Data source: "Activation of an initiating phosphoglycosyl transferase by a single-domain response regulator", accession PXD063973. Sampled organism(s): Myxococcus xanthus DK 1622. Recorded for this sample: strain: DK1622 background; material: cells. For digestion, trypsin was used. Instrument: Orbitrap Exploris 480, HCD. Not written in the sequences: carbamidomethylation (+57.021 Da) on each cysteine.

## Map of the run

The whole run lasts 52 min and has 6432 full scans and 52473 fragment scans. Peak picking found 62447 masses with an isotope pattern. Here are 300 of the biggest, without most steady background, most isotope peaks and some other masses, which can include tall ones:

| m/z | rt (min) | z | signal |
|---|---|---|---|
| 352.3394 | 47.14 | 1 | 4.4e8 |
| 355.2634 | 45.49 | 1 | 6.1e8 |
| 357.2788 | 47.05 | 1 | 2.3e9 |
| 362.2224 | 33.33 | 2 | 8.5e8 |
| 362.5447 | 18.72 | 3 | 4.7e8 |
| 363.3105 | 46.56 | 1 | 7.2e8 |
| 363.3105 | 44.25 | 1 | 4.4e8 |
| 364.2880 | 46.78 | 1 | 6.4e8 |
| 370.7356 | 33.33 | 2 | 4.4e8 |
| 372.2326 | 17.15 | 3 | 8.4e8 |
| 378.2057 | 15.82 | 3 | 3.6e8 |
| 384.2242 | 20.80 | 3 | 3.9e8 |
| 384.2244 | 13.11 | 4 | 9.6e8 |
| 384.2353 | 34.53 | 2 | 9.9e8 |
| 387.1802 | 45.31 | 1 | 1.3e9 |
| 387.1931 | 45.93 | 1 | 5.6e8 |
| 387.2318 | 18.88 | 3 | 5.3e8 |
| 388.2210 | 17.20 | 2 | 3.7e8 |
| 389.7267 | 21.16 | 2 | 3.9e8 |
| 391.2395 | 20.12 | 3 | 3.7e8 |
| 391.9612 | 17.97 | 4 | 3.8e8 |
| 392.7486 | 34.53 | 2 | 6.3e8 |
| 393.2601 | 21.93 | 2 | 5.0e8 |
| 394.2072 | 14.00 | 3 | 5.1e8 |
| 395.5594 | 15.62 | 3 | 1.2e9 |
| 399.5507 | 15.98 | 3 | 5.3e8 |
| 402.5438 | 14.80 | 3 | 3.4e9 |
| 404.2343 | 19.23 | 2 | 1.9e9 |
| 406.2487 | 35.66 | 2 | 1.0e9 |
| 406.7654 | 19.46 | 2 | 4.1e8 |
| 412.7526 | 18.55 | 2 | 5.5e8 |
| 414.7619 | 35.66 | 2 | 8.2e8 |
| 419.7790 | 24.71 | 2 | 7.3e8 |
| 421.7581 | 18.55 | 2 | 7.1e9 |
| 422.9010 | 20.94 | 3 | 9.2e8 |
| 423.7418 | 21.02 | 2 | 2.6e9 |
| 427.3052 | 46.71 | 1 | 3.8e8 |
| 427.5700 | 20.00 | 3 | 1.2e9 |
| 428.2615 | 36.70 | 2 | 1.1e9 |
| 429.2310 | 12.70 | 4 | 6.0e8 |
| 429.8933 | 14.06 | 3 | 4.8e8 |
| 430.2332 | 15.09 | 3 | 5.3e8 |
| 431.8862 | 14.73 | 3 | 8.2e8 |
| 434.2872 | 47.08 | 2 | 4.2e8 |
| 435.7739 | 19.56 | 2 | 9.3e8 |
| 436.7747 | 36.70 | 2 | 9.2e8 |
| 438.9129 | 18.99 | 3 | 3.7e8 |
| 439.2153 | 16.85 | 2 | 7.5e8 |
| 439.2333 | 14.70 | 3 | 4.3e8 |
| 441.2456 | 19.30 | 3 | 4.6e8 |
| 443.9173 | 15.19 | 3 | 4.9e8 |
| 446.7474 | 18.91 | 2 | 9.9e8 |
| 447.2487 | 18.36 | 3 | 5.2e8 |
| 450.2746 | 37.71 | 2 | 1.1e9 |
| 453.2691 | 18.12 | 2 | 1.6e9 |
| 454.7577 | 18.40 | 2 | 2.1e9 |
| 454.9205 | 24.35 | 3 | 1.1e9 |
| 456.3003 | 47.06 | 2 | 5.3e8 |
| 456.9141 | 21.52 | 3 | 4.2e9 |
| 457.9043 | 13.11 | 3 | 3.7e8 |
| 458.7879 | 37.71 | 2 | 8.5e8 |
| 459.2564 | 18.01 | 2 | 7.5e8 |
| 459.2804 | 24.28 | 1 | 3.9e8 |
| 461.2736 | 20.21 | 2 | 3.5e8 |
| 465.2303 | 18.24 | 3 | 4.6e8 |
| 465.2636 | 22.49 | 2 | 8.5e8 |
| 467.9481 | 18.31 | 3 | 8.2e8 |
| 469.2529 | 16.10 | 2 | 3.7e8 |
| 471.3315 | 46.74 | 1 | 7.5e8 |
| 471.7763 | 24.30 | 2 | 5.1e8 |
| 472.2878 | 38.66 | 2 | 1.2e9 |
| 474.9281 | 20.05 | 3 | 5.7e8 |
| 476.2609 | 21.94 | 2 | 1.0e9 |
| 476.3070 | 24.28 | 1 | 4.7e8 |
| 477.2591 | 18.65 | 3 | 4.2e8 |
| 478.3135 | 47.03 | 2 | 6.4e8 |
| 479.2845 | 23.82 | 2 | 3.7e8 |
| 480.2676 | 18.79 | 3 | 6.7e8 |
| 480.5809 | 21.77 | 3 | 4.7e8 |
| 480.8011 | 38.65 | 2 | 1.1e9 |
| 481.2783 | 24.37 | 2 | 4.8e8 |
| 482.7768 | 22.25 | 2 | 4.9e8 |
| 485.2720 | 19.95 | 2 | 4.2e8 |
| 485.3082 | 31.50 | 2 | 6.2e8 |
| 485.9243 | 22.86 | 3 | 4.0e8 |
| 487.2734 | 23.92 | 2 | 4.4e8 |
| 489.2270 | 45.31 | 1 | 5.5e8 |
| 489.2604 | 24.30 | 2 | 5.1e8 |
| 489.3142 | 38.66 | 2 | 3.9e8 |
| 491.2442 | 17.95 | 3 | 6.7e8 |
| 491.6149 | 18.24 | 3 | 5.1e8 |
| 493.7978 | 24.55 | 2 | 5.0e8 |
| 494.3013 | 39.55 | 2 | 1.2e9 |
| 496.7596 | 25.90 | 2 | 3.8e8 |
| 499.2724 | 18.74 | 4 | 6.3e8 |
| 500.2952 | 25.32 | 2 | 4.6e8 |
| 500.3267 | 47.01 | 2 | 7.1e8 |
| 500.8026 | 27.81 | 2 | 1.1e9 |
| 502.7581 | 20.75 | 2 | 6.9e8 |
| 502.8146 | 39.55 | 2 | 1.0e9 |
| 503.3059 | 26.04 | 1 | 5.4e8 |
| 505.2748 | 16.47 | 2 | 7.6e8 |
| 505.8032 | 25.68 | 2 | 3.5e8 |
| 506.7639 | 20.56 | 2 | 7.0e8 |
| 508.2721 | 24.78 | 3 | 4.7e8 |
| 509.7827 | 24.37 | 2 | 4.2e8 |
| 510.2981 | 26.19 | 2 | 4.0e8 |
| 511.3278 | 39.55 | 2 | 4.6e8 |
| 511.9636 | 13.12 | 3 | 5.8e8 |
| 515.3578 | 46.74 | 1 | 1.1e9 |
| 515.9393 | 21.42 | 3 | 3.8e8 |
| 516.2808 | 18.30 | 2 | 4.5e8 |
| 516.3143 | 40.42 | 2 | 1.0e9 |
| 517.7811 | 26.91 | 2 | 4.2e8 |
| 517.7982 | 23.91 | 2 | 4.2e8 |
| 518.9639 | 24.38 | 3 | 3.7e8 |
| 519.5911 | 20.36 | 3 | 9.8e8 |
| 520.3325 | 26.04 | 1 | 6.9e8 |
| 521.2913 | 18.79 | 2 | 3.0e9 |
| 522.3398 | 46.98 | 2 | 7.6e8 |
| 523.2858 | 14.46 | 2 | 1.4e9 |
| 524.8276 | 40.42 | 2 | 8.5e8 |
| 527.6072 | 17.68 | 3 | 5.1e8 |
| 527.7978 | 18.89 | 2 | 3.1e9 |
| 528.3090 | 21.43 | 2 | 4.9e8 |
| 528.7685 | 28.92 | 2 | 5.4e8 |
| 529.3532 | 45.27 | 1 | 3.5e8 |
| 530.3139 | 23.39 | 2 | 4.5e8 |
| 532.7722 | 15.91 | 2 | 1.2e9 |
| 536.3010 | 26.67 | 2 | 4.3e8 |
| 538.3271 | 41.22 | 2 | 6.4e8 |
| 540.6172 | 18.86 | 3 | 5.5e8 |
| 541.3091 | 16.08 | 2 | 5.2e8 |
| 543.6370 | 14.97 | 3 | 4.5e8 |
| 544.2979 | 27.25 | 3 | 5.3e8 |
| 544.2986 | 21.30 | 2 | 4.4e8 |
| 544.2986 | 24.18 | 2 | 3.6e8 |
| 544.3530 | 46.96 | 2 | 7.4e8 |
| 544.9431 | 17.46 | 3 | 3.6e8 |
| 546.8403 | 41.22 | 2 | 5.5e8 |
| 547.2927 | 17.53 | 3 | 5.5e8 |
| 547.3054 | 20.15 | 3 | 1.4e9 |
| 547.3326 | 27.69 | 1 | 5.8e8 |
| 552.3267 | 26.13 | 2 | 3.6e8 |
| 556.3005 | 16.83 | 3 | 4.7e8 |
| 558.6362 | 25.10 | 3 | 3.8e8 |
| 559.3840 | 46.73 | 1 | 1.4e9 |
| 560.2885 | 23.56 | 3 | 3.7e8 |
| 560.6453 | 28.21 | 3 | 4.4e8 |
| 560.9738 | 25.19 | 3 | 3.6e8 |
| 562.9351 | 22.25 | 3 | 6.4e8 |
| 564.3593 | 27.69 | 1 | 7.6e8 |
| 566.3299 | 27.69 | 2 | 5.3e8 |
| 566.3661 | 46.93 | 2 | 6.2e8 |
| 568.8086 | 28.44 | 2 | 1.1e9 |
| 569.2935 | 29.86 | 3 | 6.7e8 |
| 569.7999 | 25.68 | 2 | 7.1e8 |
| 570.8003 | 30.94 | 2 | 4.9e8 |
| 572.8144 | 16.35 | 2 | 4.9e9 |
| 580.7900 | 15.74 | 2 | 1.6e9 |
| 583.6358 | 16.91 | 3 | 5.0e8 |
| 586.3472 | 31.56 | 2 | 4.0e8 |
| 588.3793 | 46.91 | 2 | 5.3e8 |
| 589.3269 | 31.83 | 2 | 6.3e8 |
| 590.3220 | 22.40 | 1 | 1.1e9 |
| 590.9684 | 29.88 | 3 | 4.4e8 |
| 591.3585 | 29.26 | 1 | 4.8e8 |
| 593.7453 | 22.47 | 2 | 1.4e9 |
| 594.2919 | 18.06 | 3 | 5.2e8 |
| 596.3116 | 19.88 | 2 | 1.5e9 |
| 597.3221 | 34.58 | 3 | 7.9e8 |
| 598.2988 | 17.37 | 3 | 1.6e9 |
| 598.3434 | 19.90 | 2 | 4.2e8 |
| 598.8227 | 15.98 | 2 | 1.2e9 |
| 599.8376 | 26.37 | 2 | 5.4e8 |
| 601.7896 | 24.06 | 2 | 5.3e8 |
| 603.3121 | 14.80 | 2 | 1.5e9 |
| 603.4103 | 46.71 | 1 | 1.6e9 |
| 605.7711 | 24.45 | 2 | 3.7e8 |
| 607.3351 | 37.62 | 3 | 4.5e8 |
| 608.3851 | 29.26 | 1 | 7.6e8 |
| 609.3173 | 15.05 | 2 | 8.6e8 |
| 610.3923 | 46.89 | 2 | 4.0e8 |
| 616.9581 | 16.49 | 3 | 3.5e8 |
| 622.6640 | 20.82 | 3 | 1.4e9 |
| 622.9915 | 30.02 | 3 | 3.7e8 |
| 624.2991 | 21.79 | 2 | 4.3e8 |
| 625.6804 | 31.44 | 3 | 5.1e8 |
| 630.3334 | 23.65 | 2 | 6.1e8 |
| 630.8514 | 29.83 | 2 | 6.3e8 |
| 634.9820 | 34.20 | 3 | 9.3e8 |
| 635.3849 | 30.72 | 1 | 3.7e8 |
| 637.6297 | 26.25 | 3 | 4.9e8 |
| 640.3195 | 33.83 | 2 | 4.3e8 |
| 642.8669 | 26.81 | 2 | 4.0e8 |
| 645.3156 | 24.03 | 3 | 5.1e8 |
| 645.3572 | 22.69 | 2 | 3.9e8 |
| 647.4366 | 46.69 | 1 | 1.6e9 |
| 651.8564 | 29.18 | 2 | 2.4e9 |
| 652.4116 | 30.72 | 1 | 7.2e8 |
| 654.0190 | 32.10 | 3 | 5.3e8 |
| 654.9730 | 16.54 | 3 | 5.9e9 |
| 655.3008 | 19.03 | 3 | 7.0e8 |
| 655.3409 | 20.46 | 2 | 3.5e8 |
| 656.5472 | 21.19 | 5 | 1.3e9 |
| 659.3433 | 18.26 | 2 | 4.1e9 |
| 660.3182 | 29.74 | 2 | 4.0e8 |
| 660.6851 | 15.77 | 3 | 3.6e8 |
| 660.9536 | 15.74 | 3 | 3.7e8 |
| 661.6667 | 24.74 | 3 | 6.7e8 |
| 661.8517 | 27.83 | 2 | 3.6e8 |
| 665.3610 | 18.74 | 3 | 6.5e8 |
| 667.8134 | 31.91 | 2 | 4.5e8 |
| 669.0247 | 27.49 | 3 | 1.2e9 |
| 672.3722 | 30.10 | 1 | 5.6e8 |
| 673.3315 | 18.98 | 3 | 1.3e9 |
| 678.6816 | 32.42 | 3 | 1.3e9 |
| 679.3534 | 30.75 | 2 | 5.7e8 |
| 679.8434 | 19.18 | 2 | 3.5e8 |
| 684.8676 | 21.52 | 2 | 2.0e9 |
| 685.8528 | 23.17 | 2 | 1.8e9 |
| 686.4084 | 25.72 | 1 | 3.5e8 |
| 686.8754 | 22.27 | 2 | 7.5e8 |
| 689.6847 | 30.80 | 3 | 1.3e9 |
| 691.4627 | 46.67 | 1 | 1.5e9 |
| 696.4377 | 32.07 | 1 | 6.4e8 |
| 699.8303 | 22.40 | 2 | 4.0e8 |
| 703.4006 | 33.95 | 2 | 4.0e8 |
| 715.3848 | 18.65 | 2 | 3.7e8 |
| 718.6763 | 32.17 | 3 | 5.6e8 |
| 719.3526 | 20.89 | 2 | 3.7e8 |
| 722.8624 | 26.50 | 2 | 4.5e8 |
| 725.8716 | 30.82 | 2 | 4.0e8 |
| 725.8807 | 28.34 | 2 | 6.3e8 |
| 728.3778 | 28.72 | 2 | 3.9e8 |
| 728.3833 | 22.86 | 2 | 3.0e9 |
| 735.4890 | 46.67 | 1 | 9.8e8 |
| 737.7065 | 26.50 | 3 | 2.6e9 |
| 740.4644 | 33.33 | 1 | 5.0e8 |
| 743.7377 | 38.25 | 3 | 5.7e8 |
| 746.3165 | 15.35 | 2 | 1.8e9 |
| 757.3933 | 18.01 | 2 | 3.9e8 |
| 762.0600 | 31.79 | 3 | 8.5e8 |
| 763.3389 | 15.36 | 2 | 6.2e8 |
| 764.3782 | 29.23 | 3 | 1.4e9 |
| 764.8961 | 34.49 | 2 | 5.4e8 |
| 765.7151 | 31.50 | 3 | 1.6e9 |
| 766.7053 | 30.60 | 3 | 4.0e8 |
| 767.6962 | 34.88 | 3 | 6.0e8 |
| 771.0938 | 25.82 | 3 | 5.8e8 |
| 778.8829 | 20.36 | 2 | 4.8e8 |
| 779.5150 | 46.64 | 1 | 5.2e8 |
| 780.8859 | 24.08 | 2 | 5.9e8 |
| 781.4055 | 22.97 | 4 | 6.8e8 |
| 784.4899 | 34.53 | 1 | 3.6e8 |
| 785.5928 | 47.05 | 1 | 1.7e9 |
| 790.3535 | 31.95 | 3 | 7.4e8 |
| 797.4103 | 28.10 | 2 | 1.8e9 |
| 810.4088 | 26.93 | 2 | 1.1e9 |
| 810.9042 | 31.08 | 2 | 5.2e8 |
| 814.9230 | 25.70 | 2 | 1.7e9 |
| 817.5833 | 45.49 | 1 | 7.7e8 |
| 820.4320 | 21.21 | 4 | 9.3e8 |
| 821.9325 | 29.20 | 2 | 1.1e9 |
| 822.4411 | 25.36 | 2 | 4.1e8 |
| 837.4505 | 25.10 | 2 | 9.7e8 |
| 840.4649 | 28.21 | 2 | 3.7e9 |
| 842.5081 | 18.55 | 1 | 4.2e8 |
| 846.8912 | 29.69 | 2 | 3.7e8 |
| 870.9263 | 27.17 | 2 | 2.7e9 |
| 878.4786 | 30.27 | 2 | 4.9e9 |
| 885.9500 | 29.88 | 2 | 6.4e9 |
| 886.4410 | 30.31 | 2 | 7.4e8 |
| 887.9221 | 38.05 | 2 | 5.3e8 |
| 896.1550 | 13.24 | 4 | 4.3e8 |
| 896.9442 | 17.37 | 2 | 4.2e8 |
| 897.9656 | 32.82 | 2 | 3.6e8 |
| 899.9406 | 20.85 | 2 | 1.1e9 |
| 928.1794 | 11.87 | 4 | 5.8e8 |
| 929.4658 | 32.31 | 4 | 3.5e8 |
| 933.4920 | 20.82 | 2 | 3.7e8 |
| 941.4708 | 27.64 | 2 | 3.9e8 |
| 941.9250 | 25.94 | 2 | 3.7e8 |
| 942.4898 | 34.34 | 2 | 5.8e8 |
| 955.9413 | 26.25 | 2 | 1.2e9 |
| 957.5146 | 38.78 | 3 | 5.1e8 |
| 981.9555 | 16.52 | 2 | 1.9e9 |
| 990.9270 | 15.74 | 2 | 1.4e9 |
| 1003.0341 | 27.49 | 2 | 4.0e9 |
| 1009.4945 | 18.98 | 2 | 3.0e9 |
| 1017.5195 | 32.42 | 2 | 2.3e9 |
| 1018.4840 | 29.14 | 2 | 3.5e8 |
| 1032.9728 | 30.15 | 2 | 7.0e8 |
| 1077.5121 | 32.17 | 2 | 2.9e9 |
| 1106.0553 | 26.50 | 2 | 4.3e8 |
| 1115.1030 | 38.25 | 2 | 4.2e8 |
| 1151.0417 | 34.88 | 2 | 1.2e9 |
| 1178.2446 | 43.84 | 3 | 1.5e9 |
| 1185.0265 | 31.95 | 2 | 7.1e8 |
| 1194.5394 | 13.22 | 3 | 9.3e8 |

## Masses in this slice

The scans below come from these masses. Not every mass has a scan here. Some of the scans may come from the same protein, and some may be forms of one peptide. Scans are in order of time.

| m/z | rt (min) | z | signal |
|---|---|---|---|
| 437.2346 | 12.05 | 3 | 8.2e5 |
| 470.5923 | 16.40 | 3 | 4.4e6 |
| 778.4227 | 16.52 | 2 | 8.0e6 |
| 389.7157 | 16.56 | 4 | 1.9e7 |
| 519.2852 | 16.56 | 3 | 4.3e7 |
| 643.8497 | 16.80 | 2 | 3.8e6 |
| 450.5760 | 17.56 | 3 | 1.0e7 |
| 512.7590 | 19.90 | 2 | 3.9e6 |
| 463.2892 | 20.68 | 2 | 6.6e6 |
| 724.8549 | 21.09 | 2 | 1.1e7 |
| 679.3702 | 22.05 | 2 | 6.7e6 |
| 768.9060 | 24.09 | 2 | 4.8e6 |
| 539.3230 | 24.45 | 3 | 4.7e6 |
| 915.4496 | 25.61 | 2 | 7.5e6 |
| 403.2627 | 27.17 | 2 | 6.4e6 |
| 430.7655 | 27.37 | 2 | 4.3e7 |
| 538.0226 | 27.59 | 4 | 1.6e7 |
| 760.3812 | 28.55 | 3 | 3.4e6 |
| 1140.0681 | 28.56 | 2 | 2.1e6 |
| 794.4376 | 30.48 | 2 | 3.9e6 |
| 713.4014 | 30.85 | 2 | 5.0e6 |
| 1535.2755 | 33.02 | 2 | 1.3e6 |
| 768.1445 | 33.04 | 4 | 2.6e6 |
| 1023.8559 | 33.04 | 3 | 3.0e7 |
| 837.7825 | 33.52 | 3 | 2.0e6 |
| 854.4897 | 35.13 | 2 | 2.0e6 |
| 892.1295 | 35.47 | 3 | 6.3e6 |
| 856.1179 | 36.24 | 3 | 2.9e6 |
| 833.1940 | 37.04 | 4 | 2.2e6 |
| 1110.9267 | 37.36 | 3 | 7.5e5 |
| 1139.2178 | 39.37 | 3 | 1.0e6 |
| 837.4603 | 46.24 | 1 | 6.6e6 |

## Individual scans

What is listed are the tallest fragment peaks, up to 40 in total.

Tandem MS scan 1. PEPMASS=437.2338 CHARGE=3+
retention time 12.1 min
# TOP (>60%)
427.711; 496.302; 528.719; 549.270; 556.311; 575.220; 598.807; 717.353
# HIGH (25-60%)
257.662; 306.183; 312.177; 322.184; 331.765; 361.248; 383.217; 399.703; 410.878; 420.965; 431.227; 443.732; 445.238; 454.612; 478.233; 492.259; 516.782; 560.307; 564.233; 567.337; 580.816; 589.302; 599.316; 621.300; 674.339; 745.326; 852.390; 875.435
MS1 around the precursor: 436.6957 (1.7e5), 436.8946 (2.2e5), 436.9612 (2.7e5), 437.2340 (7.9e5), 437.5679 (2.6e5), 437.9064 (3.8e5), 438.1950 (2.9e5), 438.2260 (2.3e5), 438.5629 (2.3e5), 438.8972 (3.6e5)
Peak assignments:
y5: 589.302
y6 +Q: 717.353
y7^2+ +H: 427.711
y8^2+ +T: 478.233
y10^2+ +AA: 549.270
y11^2+ +V: 598.807
prec-18^3+: 431.227
Sequence: IVAATHQDLDAR [near certain]
Protein: Sigma-54 dependent DNA-binding response regulator (MXAN_4261, Q1D4I7)
Likely co-fragmented peptide: RCEEVAALAHR/3 at m/z 437.89, with y2 312.177, y3 383.217, y4 496.302, y5 567.337, b6 745.326

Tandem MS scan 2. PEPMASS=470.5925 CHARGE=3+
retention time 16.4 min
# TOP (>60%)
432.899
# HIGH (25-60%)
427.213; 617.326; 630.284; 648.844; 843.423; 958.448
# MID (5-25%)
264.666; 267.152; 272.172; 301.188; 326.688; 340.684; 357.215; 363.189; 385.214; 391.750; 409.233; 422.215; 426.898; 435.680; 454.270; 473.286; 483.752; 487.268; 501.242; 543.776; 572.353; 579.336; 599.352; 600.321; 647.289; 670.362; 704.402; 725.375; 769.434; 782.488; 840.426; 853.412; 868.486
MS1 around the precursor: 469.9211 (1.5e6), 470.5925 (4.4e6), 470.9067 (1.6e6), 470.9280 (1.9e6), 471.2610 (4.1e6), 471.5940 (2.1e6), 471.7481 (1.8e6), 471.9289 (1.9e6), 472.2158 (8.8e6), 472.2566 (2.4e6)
Peak assignments:
y6: 617.326
y8 +PE: 843.423
y8^2+: 422.215
y9 +D: 958.448
y10^2+ +K: 543.776
y11^2+ +L: 600.321
y12^2+ +P: 648.844
y12^3+: 432.899
y3-17: 357.215
int(PLKD): 454.270
Sequence: LPLKDPEGGENLK [near certain]
Protein: Transglutaminase-like superfamily domain protein (MXAN_5953, Q1CZT3)

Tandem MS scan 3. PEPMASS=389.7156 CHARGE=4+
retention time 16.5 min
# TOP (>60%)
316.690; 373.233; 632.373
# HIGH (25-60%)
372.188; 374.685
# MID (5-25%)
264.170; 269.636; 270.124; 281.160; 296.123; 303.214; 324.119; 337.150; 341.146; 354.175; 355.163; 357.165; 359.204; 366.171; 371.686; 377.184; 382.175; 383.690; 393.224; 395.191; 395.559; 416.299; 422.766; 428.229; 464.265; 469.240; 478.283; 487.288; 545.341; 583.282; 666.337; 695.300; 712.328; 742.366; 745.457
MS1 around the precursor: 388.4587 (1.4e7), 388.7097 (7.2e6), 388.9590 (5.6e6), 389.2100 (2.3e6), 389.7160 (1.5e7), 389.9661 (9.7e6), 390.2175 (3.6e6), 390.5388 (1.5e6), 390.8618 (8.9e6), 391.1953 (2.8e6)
Peak assignments:
y2 +KR: 303.214
y3 +I: 416.299
y4 +E: 545.341
y5 +S: 632.373
y5^2+: 316.690
y6 +I: 745.457
y6^2+: 373.233
y7^2+ +V: 422.766
y8^2+ +E: 487.288
y10^3+ +PN: 395.559
b3 +KQD: 372.188
b4 +P: 469.240
b5 +N: 583.282
b6 +E: 712.328
y4-18^2+: 264.170
y8-18^2+: 478.283
b3-18: 354.175
b3-17: 355.163
b6-17: 695.300
int(QDP): 341.146
Sequence: KQDPNEVISEIKR [near certain]
Protein: Protein transporter, outer bacterial membrane secretin (Secretin) family (MXAN_3106, Q1D7R4)

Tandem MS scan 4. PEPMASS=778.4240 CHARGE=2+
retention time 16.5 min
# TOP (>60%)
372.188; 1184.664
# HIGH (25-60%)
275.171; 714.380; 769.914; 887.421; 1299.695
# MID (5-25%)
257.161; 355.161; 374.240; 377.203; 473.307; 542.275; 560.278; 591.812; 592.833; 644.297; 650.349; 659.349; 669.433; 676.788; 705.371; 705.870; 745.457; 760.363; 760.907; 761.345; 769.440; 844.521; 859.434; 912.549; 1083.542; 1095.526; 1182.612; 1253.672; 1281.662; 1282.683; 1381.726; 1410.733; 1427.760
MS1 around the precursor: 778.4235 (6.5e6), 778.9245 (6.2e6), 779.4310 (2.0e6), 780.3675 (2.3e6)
Peak assignments:
y6: 745.457
y7 +V: 844.521
y10 +PNE: 1184.664
y10^2+: 592.833
y11 +D: 1299.695
y11^2+: 650.349
y12 +Q: 1427.760
y12^2+: 714.380
b2 +KQ: 257.161
b3 +D: 372.188
b12: 1381.726
y11-18: 1281.662
y11-17: 1282.683
y12-17: 1410.733
y12-18^2+: 705.371
y12-17^2+: 705.870
b3-17: 355.161
prec-17^2+: 769.914
Sequence: KQDPNEVISEIKR [very likely]
Protein: Protein transporter, outer bacterial membrane secretin (Secretin) family (MXAN_3106, Q1D7R4)
Likely co-fragmented peptide: VRESGDSGVPVVVGAK/2 at m/z 778.43, with y3 275.171, y4 374.240, y5 473.307, b6 644.297, y7 669.433, b9 887.421, y10 912.549, b11 1083.542, b12 1182.612

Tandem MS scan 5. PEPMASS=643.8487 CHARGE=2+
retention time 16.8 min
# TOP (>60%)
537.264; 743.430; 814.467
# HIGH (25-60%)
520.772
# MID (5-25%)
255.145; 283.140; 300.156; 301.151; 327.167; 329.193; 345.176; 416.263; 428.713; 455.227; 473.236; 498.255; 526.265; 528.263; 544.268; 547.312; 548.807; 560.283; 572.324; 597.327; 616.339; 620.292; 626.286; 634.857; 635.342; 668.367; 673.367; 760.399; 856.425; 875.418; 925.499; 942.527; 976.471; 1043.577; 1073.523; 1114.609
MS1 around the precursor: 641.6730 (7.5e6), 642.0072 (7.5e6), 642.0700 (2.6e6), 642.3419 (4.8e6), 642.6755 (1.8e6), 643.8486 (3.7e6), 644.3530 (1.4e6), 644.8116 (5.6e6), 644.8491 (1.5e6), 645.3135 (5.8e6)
Peak assignments:
y5: 547.312
y7 +PV: 743.430
y8 +A: 814.467
y9 +Q: 942.527
y10 +T: 1043.577
y11 +A: 1114.609
b4: 345.176
b5 +Q: 473.236
b6 +A: 544.268
y9-17: 925.499
y11-18^2+: 548.807
b4-18: 327.167
b5-18: 455.227
b6-18: 526.265
prec-17^2+: 635.342
int(ATQ-18): 283.140
int(ATQ): 301.151
int(PVSDV): 498.255
int(PVSDVV): 597.327
Sequence: ATATQAPVSDVVK [near certain]
Protein: Transglutaminase-like superfamily domain protein (MXAN_5953, Q1CZT3)

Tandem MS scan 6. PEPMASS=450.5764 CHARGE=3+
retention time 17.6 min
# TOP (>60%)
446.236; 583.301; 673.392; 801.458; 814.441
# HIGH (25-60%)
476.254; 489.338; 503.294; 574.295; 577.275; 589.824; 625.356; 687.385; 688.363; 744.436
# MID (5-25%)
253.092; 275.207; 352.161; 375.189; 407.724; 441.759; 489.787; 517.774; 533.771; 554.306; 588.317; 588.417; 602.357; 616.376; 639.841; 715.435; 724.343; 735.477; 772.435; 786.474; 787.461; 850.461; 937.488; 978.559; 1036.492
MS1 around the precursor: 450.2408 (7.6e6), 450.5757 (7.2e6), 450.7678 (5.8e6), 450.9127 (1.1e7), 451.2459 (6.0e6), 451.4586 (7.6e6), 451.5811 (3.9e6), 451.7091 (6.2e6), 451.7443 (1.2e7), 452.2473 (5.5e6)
Peak assignments:
y5: 602.357
y7 +PD: 814.441
y7^2+: 407.724
y8^2+ +H: 476.254
y9^2+ +D: 533.771
y10^2+ +V: 583.301
y11^2+ +L: 639.841
y10-18^2+: 574.295
int(VDH): 352.161
Sequence: ALVDHPDQVSLR [near certain]
Protein: RNA-binding protein KhpA (khpA, Q1D6I4)
Likely co-fragmented peptide: VGAGLNITR/2 at m/z 450.77, with y4 503.294, y5 616.376, y7 744.436, y8 801.458

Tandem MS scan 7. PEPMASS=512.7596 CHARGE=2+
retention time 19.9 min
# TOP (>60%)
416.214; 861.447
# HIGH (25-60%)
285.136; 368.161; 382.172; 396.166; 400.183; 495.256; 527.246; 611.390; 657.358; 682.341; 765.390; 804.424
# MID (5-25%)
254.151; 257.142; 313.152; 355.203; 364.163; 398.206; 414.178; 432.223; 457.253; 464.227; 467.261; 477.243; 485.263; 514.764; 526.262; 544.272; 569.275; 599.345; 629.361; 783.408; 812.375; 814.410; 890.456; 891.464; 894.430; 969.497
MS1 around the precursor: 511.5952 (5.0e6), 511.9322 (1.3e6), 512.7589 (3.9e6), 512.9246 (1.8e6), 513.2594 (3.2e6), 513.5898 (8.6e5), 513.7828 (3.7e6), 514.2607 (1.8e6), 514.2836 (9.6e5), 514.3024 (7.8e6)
Peak assignments:
y4: 416.214
y5 +Q: 544.272
y6 +I: 657.358
y7 +F: 804.424
y8 +G: 861.447
b3 +YGF: 368.161
y4-18: 398.206
y5-18: 526.262
y5-17: 527.246
Sequence: YGFIQPDGK [near certain]
Protein: Conserved domain protein (MXAN_5024, Q1D2E4)

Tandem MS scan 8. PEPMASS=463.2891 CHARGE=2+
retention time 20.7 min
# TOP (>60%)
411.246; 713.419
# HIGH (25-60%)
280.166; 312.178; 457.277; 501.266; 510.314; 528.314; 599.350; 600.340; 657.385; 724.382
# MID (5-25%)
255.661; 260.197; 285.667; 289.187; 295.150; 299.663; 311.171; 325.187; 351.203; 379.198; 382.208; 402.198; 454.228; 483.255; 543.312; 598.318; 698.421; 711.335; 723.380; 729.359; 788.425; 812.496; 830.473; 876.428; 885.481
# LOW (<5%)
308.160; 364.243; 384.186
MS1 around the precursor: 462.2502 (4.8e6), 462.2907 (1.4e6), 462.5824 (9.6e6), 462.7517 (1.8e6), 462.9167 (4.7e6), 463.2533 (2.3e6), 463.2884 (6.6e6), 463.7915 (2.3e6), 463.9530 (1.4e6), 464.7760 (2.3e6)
Peak assignments:
y5: 543.312
y6 +G: 600.340
y7 +I: 713.419
y8 +V: 812.496
int(IGGP): 325.187
Sequence: IVIGGPIEK [near certain]
Protein: Conserved domain protein (MXAN_5024, Q1D2E4)
Likely co-fragmented peptide: DGTKVPMFVVHR/3 at m/z 462.58, with y2 312.178, b4 402.198, y3 411.246, b5 501.266, y4 510.314, b6 598.318, y5 657.385, b7 729.359, y6 788.425, b8 876.428, y7 885.481

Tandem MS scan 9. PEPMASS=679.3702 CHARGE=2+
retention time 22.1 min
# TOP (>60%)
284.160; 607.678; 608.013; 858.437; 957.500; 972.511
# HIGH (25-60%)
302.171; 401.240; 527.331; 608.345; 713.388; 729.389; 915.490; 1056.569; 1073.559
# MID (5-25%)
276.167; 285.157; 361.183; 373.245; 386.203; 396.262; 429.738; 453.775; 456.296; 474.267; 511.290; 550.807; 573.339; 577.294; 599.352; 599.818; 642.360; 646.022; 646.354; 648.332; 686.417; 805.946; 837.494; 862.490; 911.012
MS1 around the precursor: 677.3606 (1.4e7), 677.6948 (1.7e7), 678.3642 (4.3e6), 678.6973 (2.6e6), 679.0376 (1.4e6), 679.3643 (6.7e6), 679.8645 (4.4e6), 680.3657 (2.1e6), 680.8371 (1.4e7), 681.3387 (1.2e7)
Peak assignments:
y4: 456.296
y5 +A: 527.331
y6 +D: 642.360
y7 +S: 729.389
y8 +E: 858.437
y9 +V: 957.500
y10 +V: 1056.569
b3 +STL: 302.171
b4 +V: 401.240
b3-18: 284.160
a4: 373.245
Sequence: STLVVESDAPAIR [near certain]
Protein: Transglutaminase-like superfamily domain protein (MXAN_5953, Q1CZT3)

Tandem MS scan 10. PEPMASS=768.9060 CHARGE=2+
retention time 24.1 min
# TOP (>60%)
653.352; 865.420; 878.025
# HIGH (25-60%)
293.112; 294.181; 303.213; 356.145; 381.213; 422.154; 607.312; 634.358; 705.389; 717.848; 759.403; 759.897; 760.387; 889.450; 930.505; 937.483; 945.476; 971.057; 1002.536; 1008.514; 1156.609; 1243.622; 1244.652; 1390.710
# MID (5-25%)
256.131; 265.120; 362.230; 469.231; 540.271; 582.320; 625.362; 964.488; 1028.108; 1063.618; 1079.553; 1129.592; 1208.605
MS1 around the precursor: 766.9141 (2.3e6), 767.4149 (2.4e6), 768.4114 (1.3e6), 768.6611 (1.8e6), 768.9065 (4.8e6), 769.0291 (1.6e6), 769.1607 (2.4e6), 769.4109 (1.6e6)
Peak assignments: -
Sequence: no reliable match

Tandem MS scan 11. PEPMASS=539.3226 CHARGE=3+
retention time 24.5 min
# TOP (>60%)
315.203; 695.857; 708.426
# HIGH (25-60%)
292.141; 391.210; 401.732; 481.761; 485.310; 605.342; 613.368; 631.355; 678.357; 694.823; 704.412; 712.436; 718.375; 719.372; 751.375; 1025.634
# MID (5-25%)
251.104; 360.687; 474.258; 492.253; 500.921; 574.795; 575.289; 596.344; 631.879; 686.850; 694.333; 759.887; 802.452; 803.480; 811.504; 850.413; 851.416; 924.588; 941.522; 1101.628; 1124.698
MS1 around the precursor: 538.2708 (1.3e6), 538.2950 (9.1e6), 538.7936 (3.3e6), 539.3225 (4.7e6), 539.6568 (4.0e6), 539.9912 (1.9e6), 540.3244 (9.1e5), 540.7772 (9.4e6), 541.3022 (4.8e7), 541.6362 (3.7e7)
Peak assignments:
y3 +PAK: 315.203
y5 +GL: 485.310
y6 +Q: 613.368
y7 +V: 712.436
y8 +V: 811.504
y9 +L: 924.588
y10 +T: 1025.634
y11 +V: 1124.698
y14^2+ +PGH: 708.426
b5: 492.253
y6-17: 596.344
int(PGH): 292.141
int(VPGH): 391.210
int(PGHVTL): 605.342
Sequence: TVPGHVTLVVQGLPAK [near certain]
Protein: Transglutaminase-like superfamily domain protein (MXAN_5953, Q1CZT3)

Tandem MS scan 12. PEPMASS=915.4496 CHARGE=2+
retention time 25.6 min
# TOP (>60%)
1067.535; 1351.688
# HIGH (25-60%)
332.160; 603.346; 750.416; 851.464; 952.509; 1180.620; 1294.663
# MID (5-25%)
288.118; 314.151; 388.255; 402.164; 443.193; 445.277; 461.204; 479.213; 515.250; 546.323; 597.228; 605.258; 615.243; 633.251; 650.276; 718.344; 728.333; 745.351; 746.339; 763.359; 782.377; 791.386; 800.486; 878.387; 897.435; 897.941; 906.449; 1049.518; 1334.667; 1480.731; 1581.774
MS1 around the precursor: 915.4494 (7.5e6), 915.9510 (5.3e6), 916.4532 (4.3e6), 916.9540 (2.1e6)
Peak assignments:
y4: 388.255
y5 +G: 445.277
y6 +T: 546.323
y7 +G: 603.346
y8 +F: 750.416
y9 +T: 851.464
y10 +T: 952.509
y11 +D: 1067.535
y12 +L: 1180.620
y13 +N: 1294.663
y14 +G: 1351.688
y15 +E: 1480.731
y16 +T: 1581.774
y16^2+: 791.386
b4: 479.213
b6 +GN: 650.276
b7 +L: 763.359
b8 +D: 878.387
y11-18: 1049.518
y14-17: 1334.667
b3-18: 332.160
b4-18: 461.204
b6-17: 633.251
b7-18: 745.351
b7-17: 746.339
prec-18^2+: 906.449
int(TEG): 288.118
int(TEGN): 402.164
Sequence: FTTEGNLDTTFGTGGIAK [near certain]
Protein: Conserved domain protein (MXAN_5024, Q1D2E4)

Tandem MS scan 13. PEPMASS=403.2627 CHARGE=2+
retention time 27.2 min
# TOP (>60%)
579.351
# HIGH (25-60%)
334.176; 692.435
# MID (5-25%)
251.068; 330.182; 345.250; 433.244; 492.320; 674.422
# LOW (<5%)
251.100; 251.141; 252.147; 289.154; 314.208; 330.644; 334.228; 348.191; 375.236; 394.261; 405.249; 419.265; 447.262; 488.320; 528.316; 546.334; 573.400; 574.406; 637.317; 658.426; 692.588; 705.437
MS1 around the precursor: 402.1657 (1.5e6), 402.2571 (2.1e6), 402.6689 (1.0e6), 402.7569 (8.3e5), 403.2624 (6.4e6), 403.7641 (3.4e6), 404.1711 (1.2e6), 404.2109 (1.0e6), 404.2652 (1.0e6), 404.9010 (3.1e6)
Peak assignments:
y3 +VVK: 345.250
y4 +F: 492.320
y5 +S: 579.351
y6 +L: 692.435
b3 +LLS: 314.208
y6-18: 674.422
prec-18^2+: 394.261
int(LSF-18): 330.182
int(SFV): 334.176
int(LSF): 348.191
int(SFVV): 433.244
int(LSFV): 447.262
Sequence: LLSFVVK [near certain]
Protein: Transglutaminase-like superfamily domain protein (MXAN_5953, Q1CZT3)

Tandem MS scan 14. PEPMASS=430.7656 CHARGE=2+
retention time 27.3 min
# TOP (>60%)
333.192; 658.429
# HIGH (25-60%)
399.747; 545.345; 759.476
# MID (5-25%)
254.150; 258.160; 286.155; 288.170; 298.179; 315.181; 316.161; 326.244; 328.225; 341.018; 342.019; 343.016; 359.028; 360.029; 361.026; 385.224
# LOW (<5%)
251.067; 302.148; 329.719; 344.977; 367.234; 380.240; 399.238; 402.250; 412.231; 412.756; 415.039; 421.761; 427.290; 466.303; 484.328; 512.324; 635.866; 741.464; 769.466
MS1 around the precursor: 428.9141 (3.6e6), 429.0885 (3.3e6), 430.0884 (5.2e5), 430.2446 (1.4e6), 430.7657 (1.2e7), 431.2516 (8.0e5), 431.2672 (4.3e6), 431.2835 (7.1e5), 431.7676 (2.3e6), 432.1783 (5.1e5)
Peak assignments:
y2 +WK: 333.192
y4 +LV: 545.345
y5 +L: 658.429
y5^2+: 329.719
y6 +T: 759.476
y6^2+: 380.240
y2-18: 315.181
y6-18: 741.464
b3-18: 298.179
prec-18^2+: 421.761
int(VW-28): 258.160
int(VW): 286.155
int(LLV): 326.244
int(TLL): 328.225
int(LVW): 399.238
int(TLLV): 427.290
int(LLVW): 512.324
Sequence: TTLLVWK [toss-up]
Protein: Protein transporter, outer bacterial membrane secretin (Secretin) family (MXAN_3106, Q1D7R4), if the peptide is right

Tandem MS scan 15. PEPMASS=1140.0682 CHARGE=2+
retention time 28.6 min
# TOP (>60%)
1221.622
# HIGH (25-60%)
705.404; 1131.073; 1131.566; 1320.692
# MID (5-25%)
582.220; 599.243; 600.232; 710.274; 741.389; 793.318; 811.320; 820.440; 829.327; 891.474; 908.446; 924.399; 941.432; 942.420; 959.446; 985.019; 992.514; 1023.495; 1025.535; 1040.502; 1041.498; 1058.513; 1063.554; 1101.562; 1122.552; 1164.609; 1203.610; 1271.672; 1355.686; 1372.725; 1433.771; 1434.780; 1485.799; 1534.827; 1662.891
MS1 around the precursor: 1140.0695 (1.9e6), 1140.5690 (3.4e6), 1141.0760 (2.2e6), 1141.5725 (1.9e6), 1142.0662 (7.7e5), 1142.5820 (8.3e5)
Peak assignments:
y6: 705.404
y7 +D: 820.440
y8 +A: 891.474
y9 +T: 992.514
y10 +A: 1063.554
y11 +T: 1164.609
y12 +G: 1221.622
y13 +V: 1320.692
y14 +L: 1433.771
y15 +T: 1534.827
y16 +Q: 1662.891
b10: 959.446
b11 +V: 1058.513
y12-18: 1203.610
b7-18: 599.243
b7-17: 600.232
b9-17: 829.327
b10-18: 941.432
b10-17: 942.420
b11-18: 1040.502
b11-17: 1041.498
prec-18^2+: 1131.073
prec-17^2+: 1131.566
y14 M+1: 1434.780
Sequence: QTGDGGTQTLVGTATADGFQVVR [near certain]
Protein: Transglutaminase-like superfamily domain protein (MXAN_5953, Q1CZT3)

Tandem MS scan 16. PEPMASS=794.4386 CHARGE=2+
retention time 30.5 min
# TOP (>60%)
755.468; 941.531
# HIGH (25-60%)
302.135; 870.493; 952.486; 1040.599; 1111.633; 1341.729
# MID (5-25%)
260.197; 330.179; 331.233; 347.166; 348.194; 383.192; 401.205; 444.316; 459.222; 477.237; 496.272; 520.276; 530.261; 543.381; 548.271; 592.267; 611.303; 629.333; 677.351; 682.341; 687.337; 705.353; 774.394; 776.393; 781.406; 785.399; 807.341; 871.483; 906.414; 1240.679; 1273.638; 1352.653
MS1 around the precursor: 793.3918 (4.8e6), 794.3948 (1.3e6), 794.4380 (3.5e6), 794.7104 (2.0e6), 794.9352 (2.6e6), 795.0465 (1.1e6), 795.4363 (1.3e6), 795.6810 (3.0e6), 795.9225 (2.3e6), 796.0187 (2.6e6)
Peak assignments:
y2 +IK: 260.197
y3 +A: 331.233
y4 +L: 444.316
y5 +V: 543.381
y7 +PD: 755.468
y8 +D: 870.493
y9 +A: 941.531
y10 +V: 1040.599
y11 +A: 1111.633
y12 +E: 1240.679
y13 +T: 1341.729
b3 +FVT: 348.194
b4 +E: 477.237
b5 +A: 548.271
b3-18: 330.179
b4-18: 459.222
b5-18: 530.261
b6-18: 629.333
a5: 520.276
int(TEA): 302.135
int(VADP): 383.192
int(VTEA): 401.205
Sequence: FVTEAVADPDVLAIK [near certain]
Protein: Polyphosphate kinase (ppk, Q1DG84)

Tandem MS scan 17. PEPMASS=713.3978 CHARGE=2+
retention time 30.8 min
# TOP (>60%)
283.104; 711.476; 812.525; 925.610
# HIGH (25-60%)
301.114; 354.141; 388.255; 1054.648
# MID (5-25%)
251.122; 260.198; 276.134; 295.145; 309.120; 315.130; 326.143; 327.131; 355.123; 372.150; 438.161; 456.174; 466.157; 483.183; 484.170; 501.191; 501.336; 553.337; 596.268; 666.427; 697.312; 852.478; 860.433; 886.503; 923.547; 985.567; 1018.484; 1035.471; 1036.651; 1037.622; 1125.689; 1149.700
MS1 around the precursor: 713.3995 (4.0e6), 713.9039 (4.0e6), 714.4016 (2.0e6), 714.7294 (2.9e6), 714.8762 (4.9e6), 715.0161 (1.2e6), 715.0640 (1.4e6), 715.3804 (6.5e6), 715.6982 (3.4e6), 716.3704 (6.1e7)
Peak assignments:
y2 +LK: 260.198
y4 +GA: 388.255
y5 +I: 501.336
y7 +PL: 711.476
y8 +T: 812.525
y9 +I: 925.610
y10 +E: 1054.648
y11 +A: 1125.689
b3 +EGN: 301.114
b4 +A: 372.150
b5 +E: 501.191
y10-18: 1036.651
y10-17: 1037.622
b3-18: 283.104
b4-18: 354.141
b4-17: 355.123
b5-18: 483.183
b5-17: 484.170
b6-18: 596.268
b7-18: 697.312
int(NAE): 315.130
Sequence: EGNAEITPLIGALK [near certain]
Protein: Transglutaminase-like superfamily domain protein (MXAN_5953, Q1CZT3)

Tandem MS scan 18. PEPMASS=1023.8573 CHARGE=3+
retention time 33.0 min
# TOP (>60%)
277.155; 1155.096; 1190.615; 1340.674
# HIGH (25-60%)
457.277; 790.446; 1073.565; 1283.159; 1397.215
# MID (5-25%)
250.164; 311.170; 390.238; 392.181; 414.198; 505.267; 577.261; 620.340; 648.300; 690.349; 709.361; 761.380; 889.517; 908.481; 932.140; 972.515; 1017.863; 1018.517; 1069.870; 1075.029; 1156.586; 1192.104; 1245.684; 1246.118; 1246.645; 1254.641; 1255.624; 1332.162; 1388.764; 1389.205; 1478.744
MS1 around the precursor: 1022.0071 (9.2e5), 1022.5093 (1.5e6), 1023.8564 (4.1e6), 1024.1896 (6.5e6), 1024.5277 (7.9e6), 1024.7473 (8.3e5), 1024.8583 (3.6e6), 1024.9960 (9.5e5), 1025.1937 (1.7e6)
Peak assignments:
y4: 457.277
y5 +Y: 620.340
y7 +GL: 790.446
y8 +V: 889.517
y11 +EQV: 1245.684
y16^2+: 908.481
y17^2+ +Q: 972.515
y19^2+ +TT: 1073.565
y20^2+ +Y: 1155.096
y21^2+ +A: 1190.615
y22^2+ +Q: 1254.641
y23^2+ +G: 1283.159
y24^2+ +D: 1340.674
y25^2+ +L: 1397.215
y26^2+ +Y: 1478.744
b2 +IY: 277.155
b3 +L: 390.238
b4 +D: 505.267
b6 +GQ: 690.349
b7 +A: 761.380
y22-17^2+: 1246.118
y24-17^2+: 1332.162
prec-18^3+: 1017.863
int(PNV): 311.170
int(YLD): 392.181
int(LDGQ): 414.198
Sequence: IYLDGQAYTTQDADRIEQVVGLYPNVK [near certain]
Protein: Protein transporter, outer bacterial membrane secretin (Secretin) family (MXAN_3106, Q1D7R4)

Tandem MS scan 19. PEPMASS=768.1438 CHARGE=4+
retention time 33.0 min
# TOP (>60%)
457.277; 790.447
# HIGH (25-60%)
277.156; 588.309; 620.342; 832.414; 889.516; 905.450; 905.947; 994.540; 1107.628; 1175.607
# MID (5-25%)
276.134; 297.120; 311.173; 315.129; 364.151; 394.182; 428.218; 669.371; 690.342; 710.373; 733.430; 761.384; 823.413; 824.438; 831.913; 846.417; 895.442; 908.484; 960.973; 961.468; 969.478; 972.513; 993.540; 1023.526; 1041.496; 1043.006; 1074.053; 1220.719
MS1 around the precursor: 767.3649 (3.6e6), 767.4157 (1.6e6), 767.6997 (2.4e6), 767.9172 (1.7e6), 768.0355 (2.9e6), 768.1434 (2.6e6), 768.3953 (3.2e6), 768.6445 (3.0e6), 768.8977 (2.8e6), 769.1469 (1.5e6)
Same neutral mass as scan 18, at another charge and at about the same time. The peaks in common include that scan's b6, b7, y4, y5, y7, y8, y16^2+ and y17^2+.
Peak assignments:
y4: 457.277
y5 +Y: 620.342
y6 +L: 733.430
y7 +G: 790.447
y8 +V: 889.516
y16^2+: 908.484
y17^2+ +Q: 972.513
b2 +IY: 277.156
b6: 690.342
b7 +A: 761.384
b18^2+: 1041.496
int(PNV): 311.173
int(QDA): 315.129
Sequence: IYLDGQAYTTQDADRIEQVVGLYPNVK [very likely]
Protein: Protein transporter, outer bacterial membrane secretin (Secretin) family (MXAN_3106, Q1D7R4)

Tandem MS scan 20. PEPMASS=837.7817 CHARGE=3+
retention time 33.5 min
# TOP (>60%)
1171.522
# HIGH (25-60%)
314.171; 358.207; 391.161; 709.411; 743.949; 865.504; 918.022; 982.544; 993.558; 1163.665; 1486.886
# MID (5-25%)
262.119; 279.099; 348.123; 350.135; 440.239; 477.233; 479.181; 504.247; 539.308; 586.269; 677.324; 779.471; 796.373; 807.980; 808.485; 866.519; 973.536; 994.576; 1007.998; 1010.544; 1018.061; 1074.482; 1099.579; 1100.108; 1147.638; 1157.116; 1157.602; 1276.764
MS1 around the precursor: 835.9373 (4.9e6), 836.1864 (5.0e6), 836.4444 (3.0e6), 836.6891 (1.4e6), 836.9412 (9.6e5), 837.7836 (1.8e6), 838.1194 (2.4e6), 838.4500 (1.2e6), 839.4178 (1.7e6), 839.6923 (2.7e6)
Peak assignments:
y4: 440.239
y5 +V: 539.308
y7 +GI: 709.411
y8 +V: 808.485
y9 +G: 865.504
y10 +Q: 993.558
y12 +GI: 1163.665
y13 +L: 1276.764
y15 +PL: 1486.886
y15^2+: 743.949
y16^2+ +A: 779.471
y17^2+ +G: 807.980
y19^2+ +YG: 918.022
y20^2+ +E: 982.544
y21^2+ +A: 1018.061
y22^2+ +Y: 1099.579
y23^2+ +D: 1157.116
b3 +VVD: 314.171
b4 +Y: 477.233
b6 +AE: 677.324
y20-18^2+: 973.536
int(DY): 279.099
int(DYA): 350.135
int(DYAE): 479.181
Sequence: VVDYAEYGGAPLLGIQGVGIVAHGR [near certain]
Protein: Phosphate acyltransferase (plsX, Q1D339)

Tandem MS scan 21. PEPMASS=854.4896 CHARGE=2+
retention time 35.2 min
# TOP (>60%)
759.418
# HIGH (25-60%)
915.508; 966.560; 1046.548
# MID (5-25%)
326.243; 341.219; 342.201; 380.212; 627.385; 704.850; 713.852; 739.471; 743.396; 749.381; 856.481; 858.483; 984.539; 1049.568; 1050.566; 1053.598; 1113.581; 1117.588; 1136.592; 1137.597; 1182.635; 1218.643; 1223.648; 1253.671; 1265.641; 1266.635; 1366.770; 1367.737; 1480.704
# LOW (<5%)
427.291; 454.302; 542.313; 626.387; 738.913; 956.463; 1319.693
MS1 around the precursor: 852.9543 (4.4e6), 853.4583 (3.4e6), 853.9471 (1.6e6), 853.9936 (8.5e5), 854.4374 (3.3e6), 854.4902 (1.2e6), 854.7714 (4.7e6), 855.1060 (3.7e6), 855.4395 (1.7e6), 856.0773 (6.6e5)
Peak assignments:
y5: 627.385
y8 +PEI: 966.560
y9 +S: 1053.598
y10 +E: 1182.635
y11 +A: 1253.671
y12 +L: 1366.770
b3 +VLQ: 341.219
b4 +L: 454.302
y13-18^2+: 738.913
Sequence: VLQLAESPEIPLLER picked at isotope +1 [very likely]
Protein: Polyphosphate kinase (ppk, Q1DG84)

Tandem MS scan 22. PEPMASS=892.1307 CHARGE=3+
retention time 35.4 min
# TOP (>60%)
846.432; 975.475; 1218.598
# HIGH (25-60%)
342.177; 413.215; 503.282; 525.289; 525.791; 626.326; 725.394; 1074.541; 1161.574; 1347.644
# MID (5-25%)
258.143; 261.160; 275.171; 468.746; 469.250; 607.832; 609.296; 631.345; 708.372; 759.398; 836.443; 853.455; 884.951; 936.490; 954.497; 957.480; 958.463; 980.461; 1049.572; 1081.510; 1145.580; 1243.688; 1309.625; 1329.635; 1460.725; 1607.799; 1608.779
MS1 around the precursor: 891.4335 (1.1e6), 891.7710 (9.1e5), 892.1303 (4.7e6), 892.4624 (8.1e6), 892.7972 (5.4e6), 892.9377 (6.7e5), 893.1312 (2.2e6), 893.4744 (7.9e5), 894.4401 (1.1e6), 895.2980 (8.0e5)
Peak assignments:
y2 +QK: 275.171
y4 +DL: 503.282
y5 +Q: 631.345
y6 +Q: 759.398
y7 +S: 846.432
y8 +E: 975.475
y9 +V: 1074.541
y10 +S: 1161.574
y11 +G: 1218.598
y12 +E: 1347.644
y13 +L: 1460.725
y14 +F: 1607.799
b3 +NVQ: 342.177
b4 +A: 413.215
b6 +NV: 626.326
b7 +V: 725.394
b9 +GA: 853.455
b10 +T: 954.497
y2-17: 258.143
y12-18: 1329.635
b6-17: 609.296
b7-17: 708.372
b10-18: 936.490
b11-18: 1049.572
int(IF): 261.160
Sequence: NVQANVVGATIFLEGSVESQQDLQK [near certain]
Protein: Protein transporter, outer bacterial membrane secretin (Secretin) family (MXAN_3106, Q1D7R4)

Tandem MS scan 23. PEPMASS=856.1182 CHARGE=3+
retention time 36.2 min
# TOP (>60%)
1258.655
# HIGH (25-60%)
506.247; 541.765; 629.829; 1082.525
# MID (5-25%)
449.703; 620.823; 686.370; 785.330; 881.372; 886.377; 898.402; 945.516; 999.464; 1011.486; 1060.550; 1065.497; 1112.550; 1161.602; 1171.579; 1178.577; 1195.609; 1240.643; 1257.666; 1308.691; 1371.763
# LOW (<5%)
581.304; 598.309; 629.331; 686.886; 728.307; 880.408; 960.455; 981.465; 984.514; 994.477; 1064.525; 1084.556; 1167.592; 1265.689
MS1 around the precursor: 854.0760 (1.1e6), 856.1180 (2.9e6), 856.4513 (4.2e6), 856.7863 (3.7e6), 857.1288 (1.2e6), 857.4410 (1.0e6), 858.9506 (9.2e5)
Peak assignments:
y10: 1060.550
y11 +T: 1161.602
y11^2+: 581.304
y12 +P: 1258.655
y12^2+: 629.829
y13^2+ +I: 686.370
b10: 898.402
b11 +L: 1011.486
b12 +A: 1082.525
b13 +I: 1195.609
b14 +I: 1308.691
y12-18: 1240.643
y12-18^2+: 620.823
b10-17: 881.372
b12-17: 1065.497
b13-17: 1178.577
Sequence: AGGNQNADGILAIIPTN(deam)GSAEEVIIK [very likely]
Protein: Conserved domain protein (MXAN_5024, Q1D2E4)

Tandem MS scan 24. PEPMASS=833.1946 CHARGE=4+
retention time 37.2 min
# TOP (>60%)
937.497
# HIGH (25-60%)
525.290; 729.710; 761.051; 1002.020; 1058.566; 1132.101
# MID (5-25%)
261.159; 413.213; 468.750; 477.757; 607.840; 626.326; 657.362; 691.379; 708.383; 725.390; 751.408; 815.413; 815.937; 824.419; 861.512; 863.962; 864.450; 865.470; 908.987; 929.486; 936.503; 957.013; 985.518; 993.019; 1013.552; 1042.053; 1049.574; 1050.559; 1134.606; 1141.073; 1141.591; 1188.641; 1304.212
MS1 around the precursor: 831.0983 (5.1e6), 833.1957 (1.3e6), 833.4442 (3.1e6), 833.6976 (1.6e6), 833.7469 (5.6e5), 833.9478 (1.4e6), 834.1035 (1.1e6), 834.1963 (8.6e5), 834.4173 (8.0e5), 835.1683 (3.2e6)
Compared with scan 22, the neutral mass is about 655.38 Da heavier. The peaks in common include that scan's b4, b6 and b7.
Peak assignments:
y13^2+: 751.408
y14^2+ +E: 815.937
y15^2+ +V: 865.470
y16^2+ +S: 908.987
y17^2+ +G: 937.497
y18^2+ +E: 1002.020
y19^2+ +L: 1058.566
y20^2+ +F: 1132.101
y21^2+ +I: 1188.641
b4: 413.213
b6 +NV: 626.326
b7 +V: 725.390
y18-18^2+: 993.019
b10-18: 936.503
b11-18: 1049.574
b11-17: 1050.559
int(IF): 261.159
Sequence: NVQANVVGATIFLEGSVESQQDLQKAELITK [very likely]
Protein: Protein transporter, outer bacterial membrane secretin (Secretin) family (MXAN_3106, Q1D7R4)

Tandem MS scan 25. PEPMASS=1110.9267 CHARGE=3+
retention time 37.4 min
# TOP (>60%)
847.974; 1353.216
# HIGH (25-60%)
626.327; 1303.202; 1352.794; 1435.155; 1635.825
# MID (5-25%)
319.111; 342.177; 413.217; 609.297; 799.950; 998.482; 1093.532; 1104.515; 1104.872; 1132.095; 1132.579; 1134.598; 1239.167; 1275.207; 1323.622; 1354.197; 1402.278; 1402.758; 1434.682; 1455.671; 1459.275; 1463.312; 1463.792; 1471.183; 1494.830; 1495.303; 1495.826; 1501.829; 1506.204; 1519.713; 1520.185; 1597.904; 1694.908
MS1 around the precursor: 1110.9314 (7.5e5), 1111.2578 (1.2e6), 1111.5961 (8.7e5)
Peak assignments:
y13: 1501.829
y20^2+: 1132.095
y22^2+ +TI: 1239.167
y24^2+ +GA: 1303.202
y26^2+ +VV: 1402.278
y27^2+ +N: 1459.275
b3 +NVQ: 342.177
b4 +A: 413.217
b6 +NV: 626.327
b6-17: 609.297
Sequence: NVQANVVGATIFLEGSVESQQDLQKAELITK picked at isotope +1 [very likely]
Protein: Protein transporter, outer bacterial membrane secretin (Secretin) family (MXAN_3106, Q1D7R4)

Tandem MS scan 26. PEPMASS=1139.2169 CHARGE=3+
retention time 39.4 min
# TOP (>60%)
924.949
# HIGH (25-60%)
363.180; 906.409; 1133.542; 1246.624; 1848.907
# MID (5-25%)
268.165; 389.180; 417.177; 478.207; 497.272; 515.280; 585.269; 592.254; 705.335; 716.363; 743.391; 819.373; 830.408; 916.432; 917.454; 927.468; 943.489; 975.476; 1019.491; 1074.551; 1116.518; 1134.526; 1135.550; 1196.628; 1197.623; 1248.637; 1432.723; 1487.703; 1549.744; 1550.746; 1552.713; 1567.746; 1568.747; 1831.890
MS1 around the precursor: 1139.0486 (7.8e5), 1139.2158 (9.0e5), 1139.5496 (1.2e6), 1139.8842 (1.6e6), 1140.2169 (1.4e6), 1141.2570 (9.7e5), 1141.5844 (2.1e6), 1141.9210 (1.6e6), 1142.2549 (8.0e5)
Peak assignments:
y3 +GMR: 363.180
y4 +D: 478.207
y5 +N: 592.254
y6 +L: 705.335
y7 +N: 819.373
y8 +S: 906.409
y9 +L: 1019.491
y10 +N: 1133.542
y11 +L: 1246.624
y13 +SV: 1432.723
y17: 1848.907
y17^2+: 924.949
y18^2+ +T: 975.476
b6: 515.280
b8 +LD: 743.391
b16: 1567.746
y10-17: 1116.518
y17-17: 1831.890
y17-17^2+: 916.432
b3-18: 268.165
b6-18: 497.272
b10-18: 927.468
b11-18: 1074.551
b16-18: 1549.744
int(PN(deam)GF): 417.177
b16-18 M+1: 1550.746
b16 M+1: 1568.747
Sequence: LTATGALDTTFGSTETPN(deam)GFSVLNLSNLNDGMR [very likely]
Protein: Conserved domain protein (MXAN_5024, Q1D2E4)

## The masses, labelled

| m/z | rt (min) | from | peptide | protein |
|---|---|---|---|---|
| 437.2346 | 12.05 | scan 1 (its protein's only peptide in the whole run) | IVAATHQDLDAR | Sigma-54 dependent DNA-binding response regulator (Q1D4I7) (rests on one peptide) |
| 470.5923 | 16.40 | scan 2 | LPLKDPEGGENLK | Transglutaminase-like superfamily domain protein (Q1CZT3) |
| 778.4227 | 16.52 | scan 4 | KQDPNEVISEIKR | Protein transporter, outer bacterial membrane secretin (Secretin) family (Q1D7R4) |
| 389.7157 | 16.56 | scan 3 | KQDPNEVISEIKR | Protein transporter, outer bacterial membrane secretin (Secretin) family (Q1D7R4) |
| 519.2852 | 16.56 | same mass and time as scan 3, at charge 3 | KQDPNEVISEIKR | Protein transporter, outer bacterial membrane secretin (Secretin) family (Q1D7R4) |
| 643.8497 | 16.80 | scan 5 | ATATQAPVSDVVK | Transglutaminase-like superfamily domain protein (Q1CZT3) |
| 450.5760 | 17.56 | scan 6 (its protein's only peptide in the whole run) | ALVDHPDQVSLR | khpA (rests on one peptide) |
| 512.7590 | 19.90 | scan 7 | YGFIQPDGK | Conserved domain protein (Q1D2E4) |
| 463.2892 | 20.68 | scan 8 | IVIGGPIEK | Conserved domain protein (Q1D2E4) |
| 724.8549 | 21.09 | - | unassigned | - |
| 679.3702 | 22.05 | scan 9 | STLVVESDAPAIR | Transglutaminase-like superfamily domain protein (Q1CZT3) |
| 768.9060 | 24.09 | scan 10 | unassigned | - |
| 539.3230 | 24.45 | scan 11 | TVPGHVTLVVQGLPAK | Transglutaminase-like superfamily domain protein (Q1CZT3) |
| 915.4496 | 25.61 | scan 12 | FTTEGNLDTTFGTGGIAK | Conserved domain protein (Q1D2E4) |
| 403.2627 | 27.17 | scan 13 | LLSFVVK | Transglutaminase-like superfamily domain protein (Q1CZT3) |
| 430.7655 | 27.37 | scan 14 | TTLLVWK (uncertain) | Protein transporter, outer bacterial membrane secretin (Secretin) family (Q1D7R4), if the peptide is right |
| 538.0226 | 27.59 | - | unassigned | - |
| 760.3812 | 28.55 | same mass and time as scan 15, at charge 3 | QTGDGGTQTLVGTATADGFQVVR | Transglutaminase-like superfamily domain protein (Q1CZT3) |
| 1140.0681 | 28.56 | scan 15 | QTGDGGTQTLVGTATADGFQVVR | Transglutaminase-like superfamily domain protein (Q1CZT3) |
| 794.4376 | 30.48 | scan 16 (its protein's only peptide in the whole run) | FVTEAVADPDVLAIK | ppk (rests on one peptide) |
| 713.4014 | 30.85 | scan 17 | EGNAEITPLIGALK | Transglutaminase-like superfamily domain protein (Q1CZT3) |
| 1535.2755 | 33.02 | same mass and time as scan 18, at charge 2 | IYLDGQAYTTQDADRIEQVVGLYPNVK | Protein transporter, outer bacterial membrane secretin (Secretin) family (Q1D7R4) |
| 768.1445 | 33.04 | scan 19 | IYLDGQAYTTQDADRIEQVVGLYPNVK | Protein transporter, outer bacterial membrane secretin (Secretin) family (Q1D7R4) |
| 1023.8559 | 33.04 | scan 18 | IYLDGQAYTTQDADRIEQVVGLYPNVK | Protein transporter, outer bacterial membrane secretin (Secretin) family (Q1D7R4) |
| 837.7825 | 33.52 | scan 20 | VVDYAEYGGAPLLGIQGVGIVAHGR | plsX |
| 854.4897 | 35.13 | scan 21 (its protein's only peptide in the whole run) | VLQLAESPEIPLLER picked at isotope +1 | ppk (rests on one peptide) |
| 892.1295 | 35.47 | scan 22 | NVQANVVGATIFLEGSVESQQDLQK | Protein transporter, outer bacterial membrane secretin (Secretin) family (Q1D7R4) |
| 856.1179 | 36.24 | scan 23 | AGGNQNADGILAIIPTN(deam)GSAEEVIIK | Conserved domain protein (Q1D2E4) |
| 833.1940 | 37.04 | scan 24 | NVQANVVGATIFLEGSVESQQDLQKAELITK | Protein transporter, outer bacterial membrane secretin (Secretin) family (Q1D7R4) |
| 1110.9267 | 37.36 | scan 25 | NVQANVVGATIFLEGSVESQQDLQKAELITK picked at isotope +1 | Protein transporter, outer bacterial membrane secretin (Secretin) family (Q1D7R4) |
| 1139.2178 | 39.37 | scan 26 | LTATGALDTTFGSTETPN(deam)GFSVLNLSNLNDGMR | Conserved domain protein (Q1D2E4) |
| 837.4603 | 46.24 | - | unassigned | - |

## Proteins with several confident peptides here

- Scans 2, 5, 9, 11, 13, 15 and 17: 7 peptides of Transglutaminase-like superfamily domain protein (MXAN_5953, Q1CZT3). These scans cover residues 49-61, 132-161, 300-315, 348-373 and 494-507 of its 512 residues.
- Scans 3, 4, 18, 19, 22, 24 and 25: 4 peptides of Protein transporter, outer bacterial membrane secretin (Secretin) family (MXAN_3106, Q1D7R4). These scans cover residues 97-109, 126-152 and 180-210 of its 482 residues. Scan 14 may belong here too.
- Scans 7, 8, 12, 23 and 26: 5 peptides of Conserved domain protein (MXAN_5024, Q1D2E4). These scans cover residues 135-176, 374-399, 444-461 and 484-492 of its 493 residues.
- Scans 16 and 21: 2 peptides of Polyphosphate kinase (ppk, Q1DG84). These scans cover residues 47-61 and 381-395 of its 720 residues.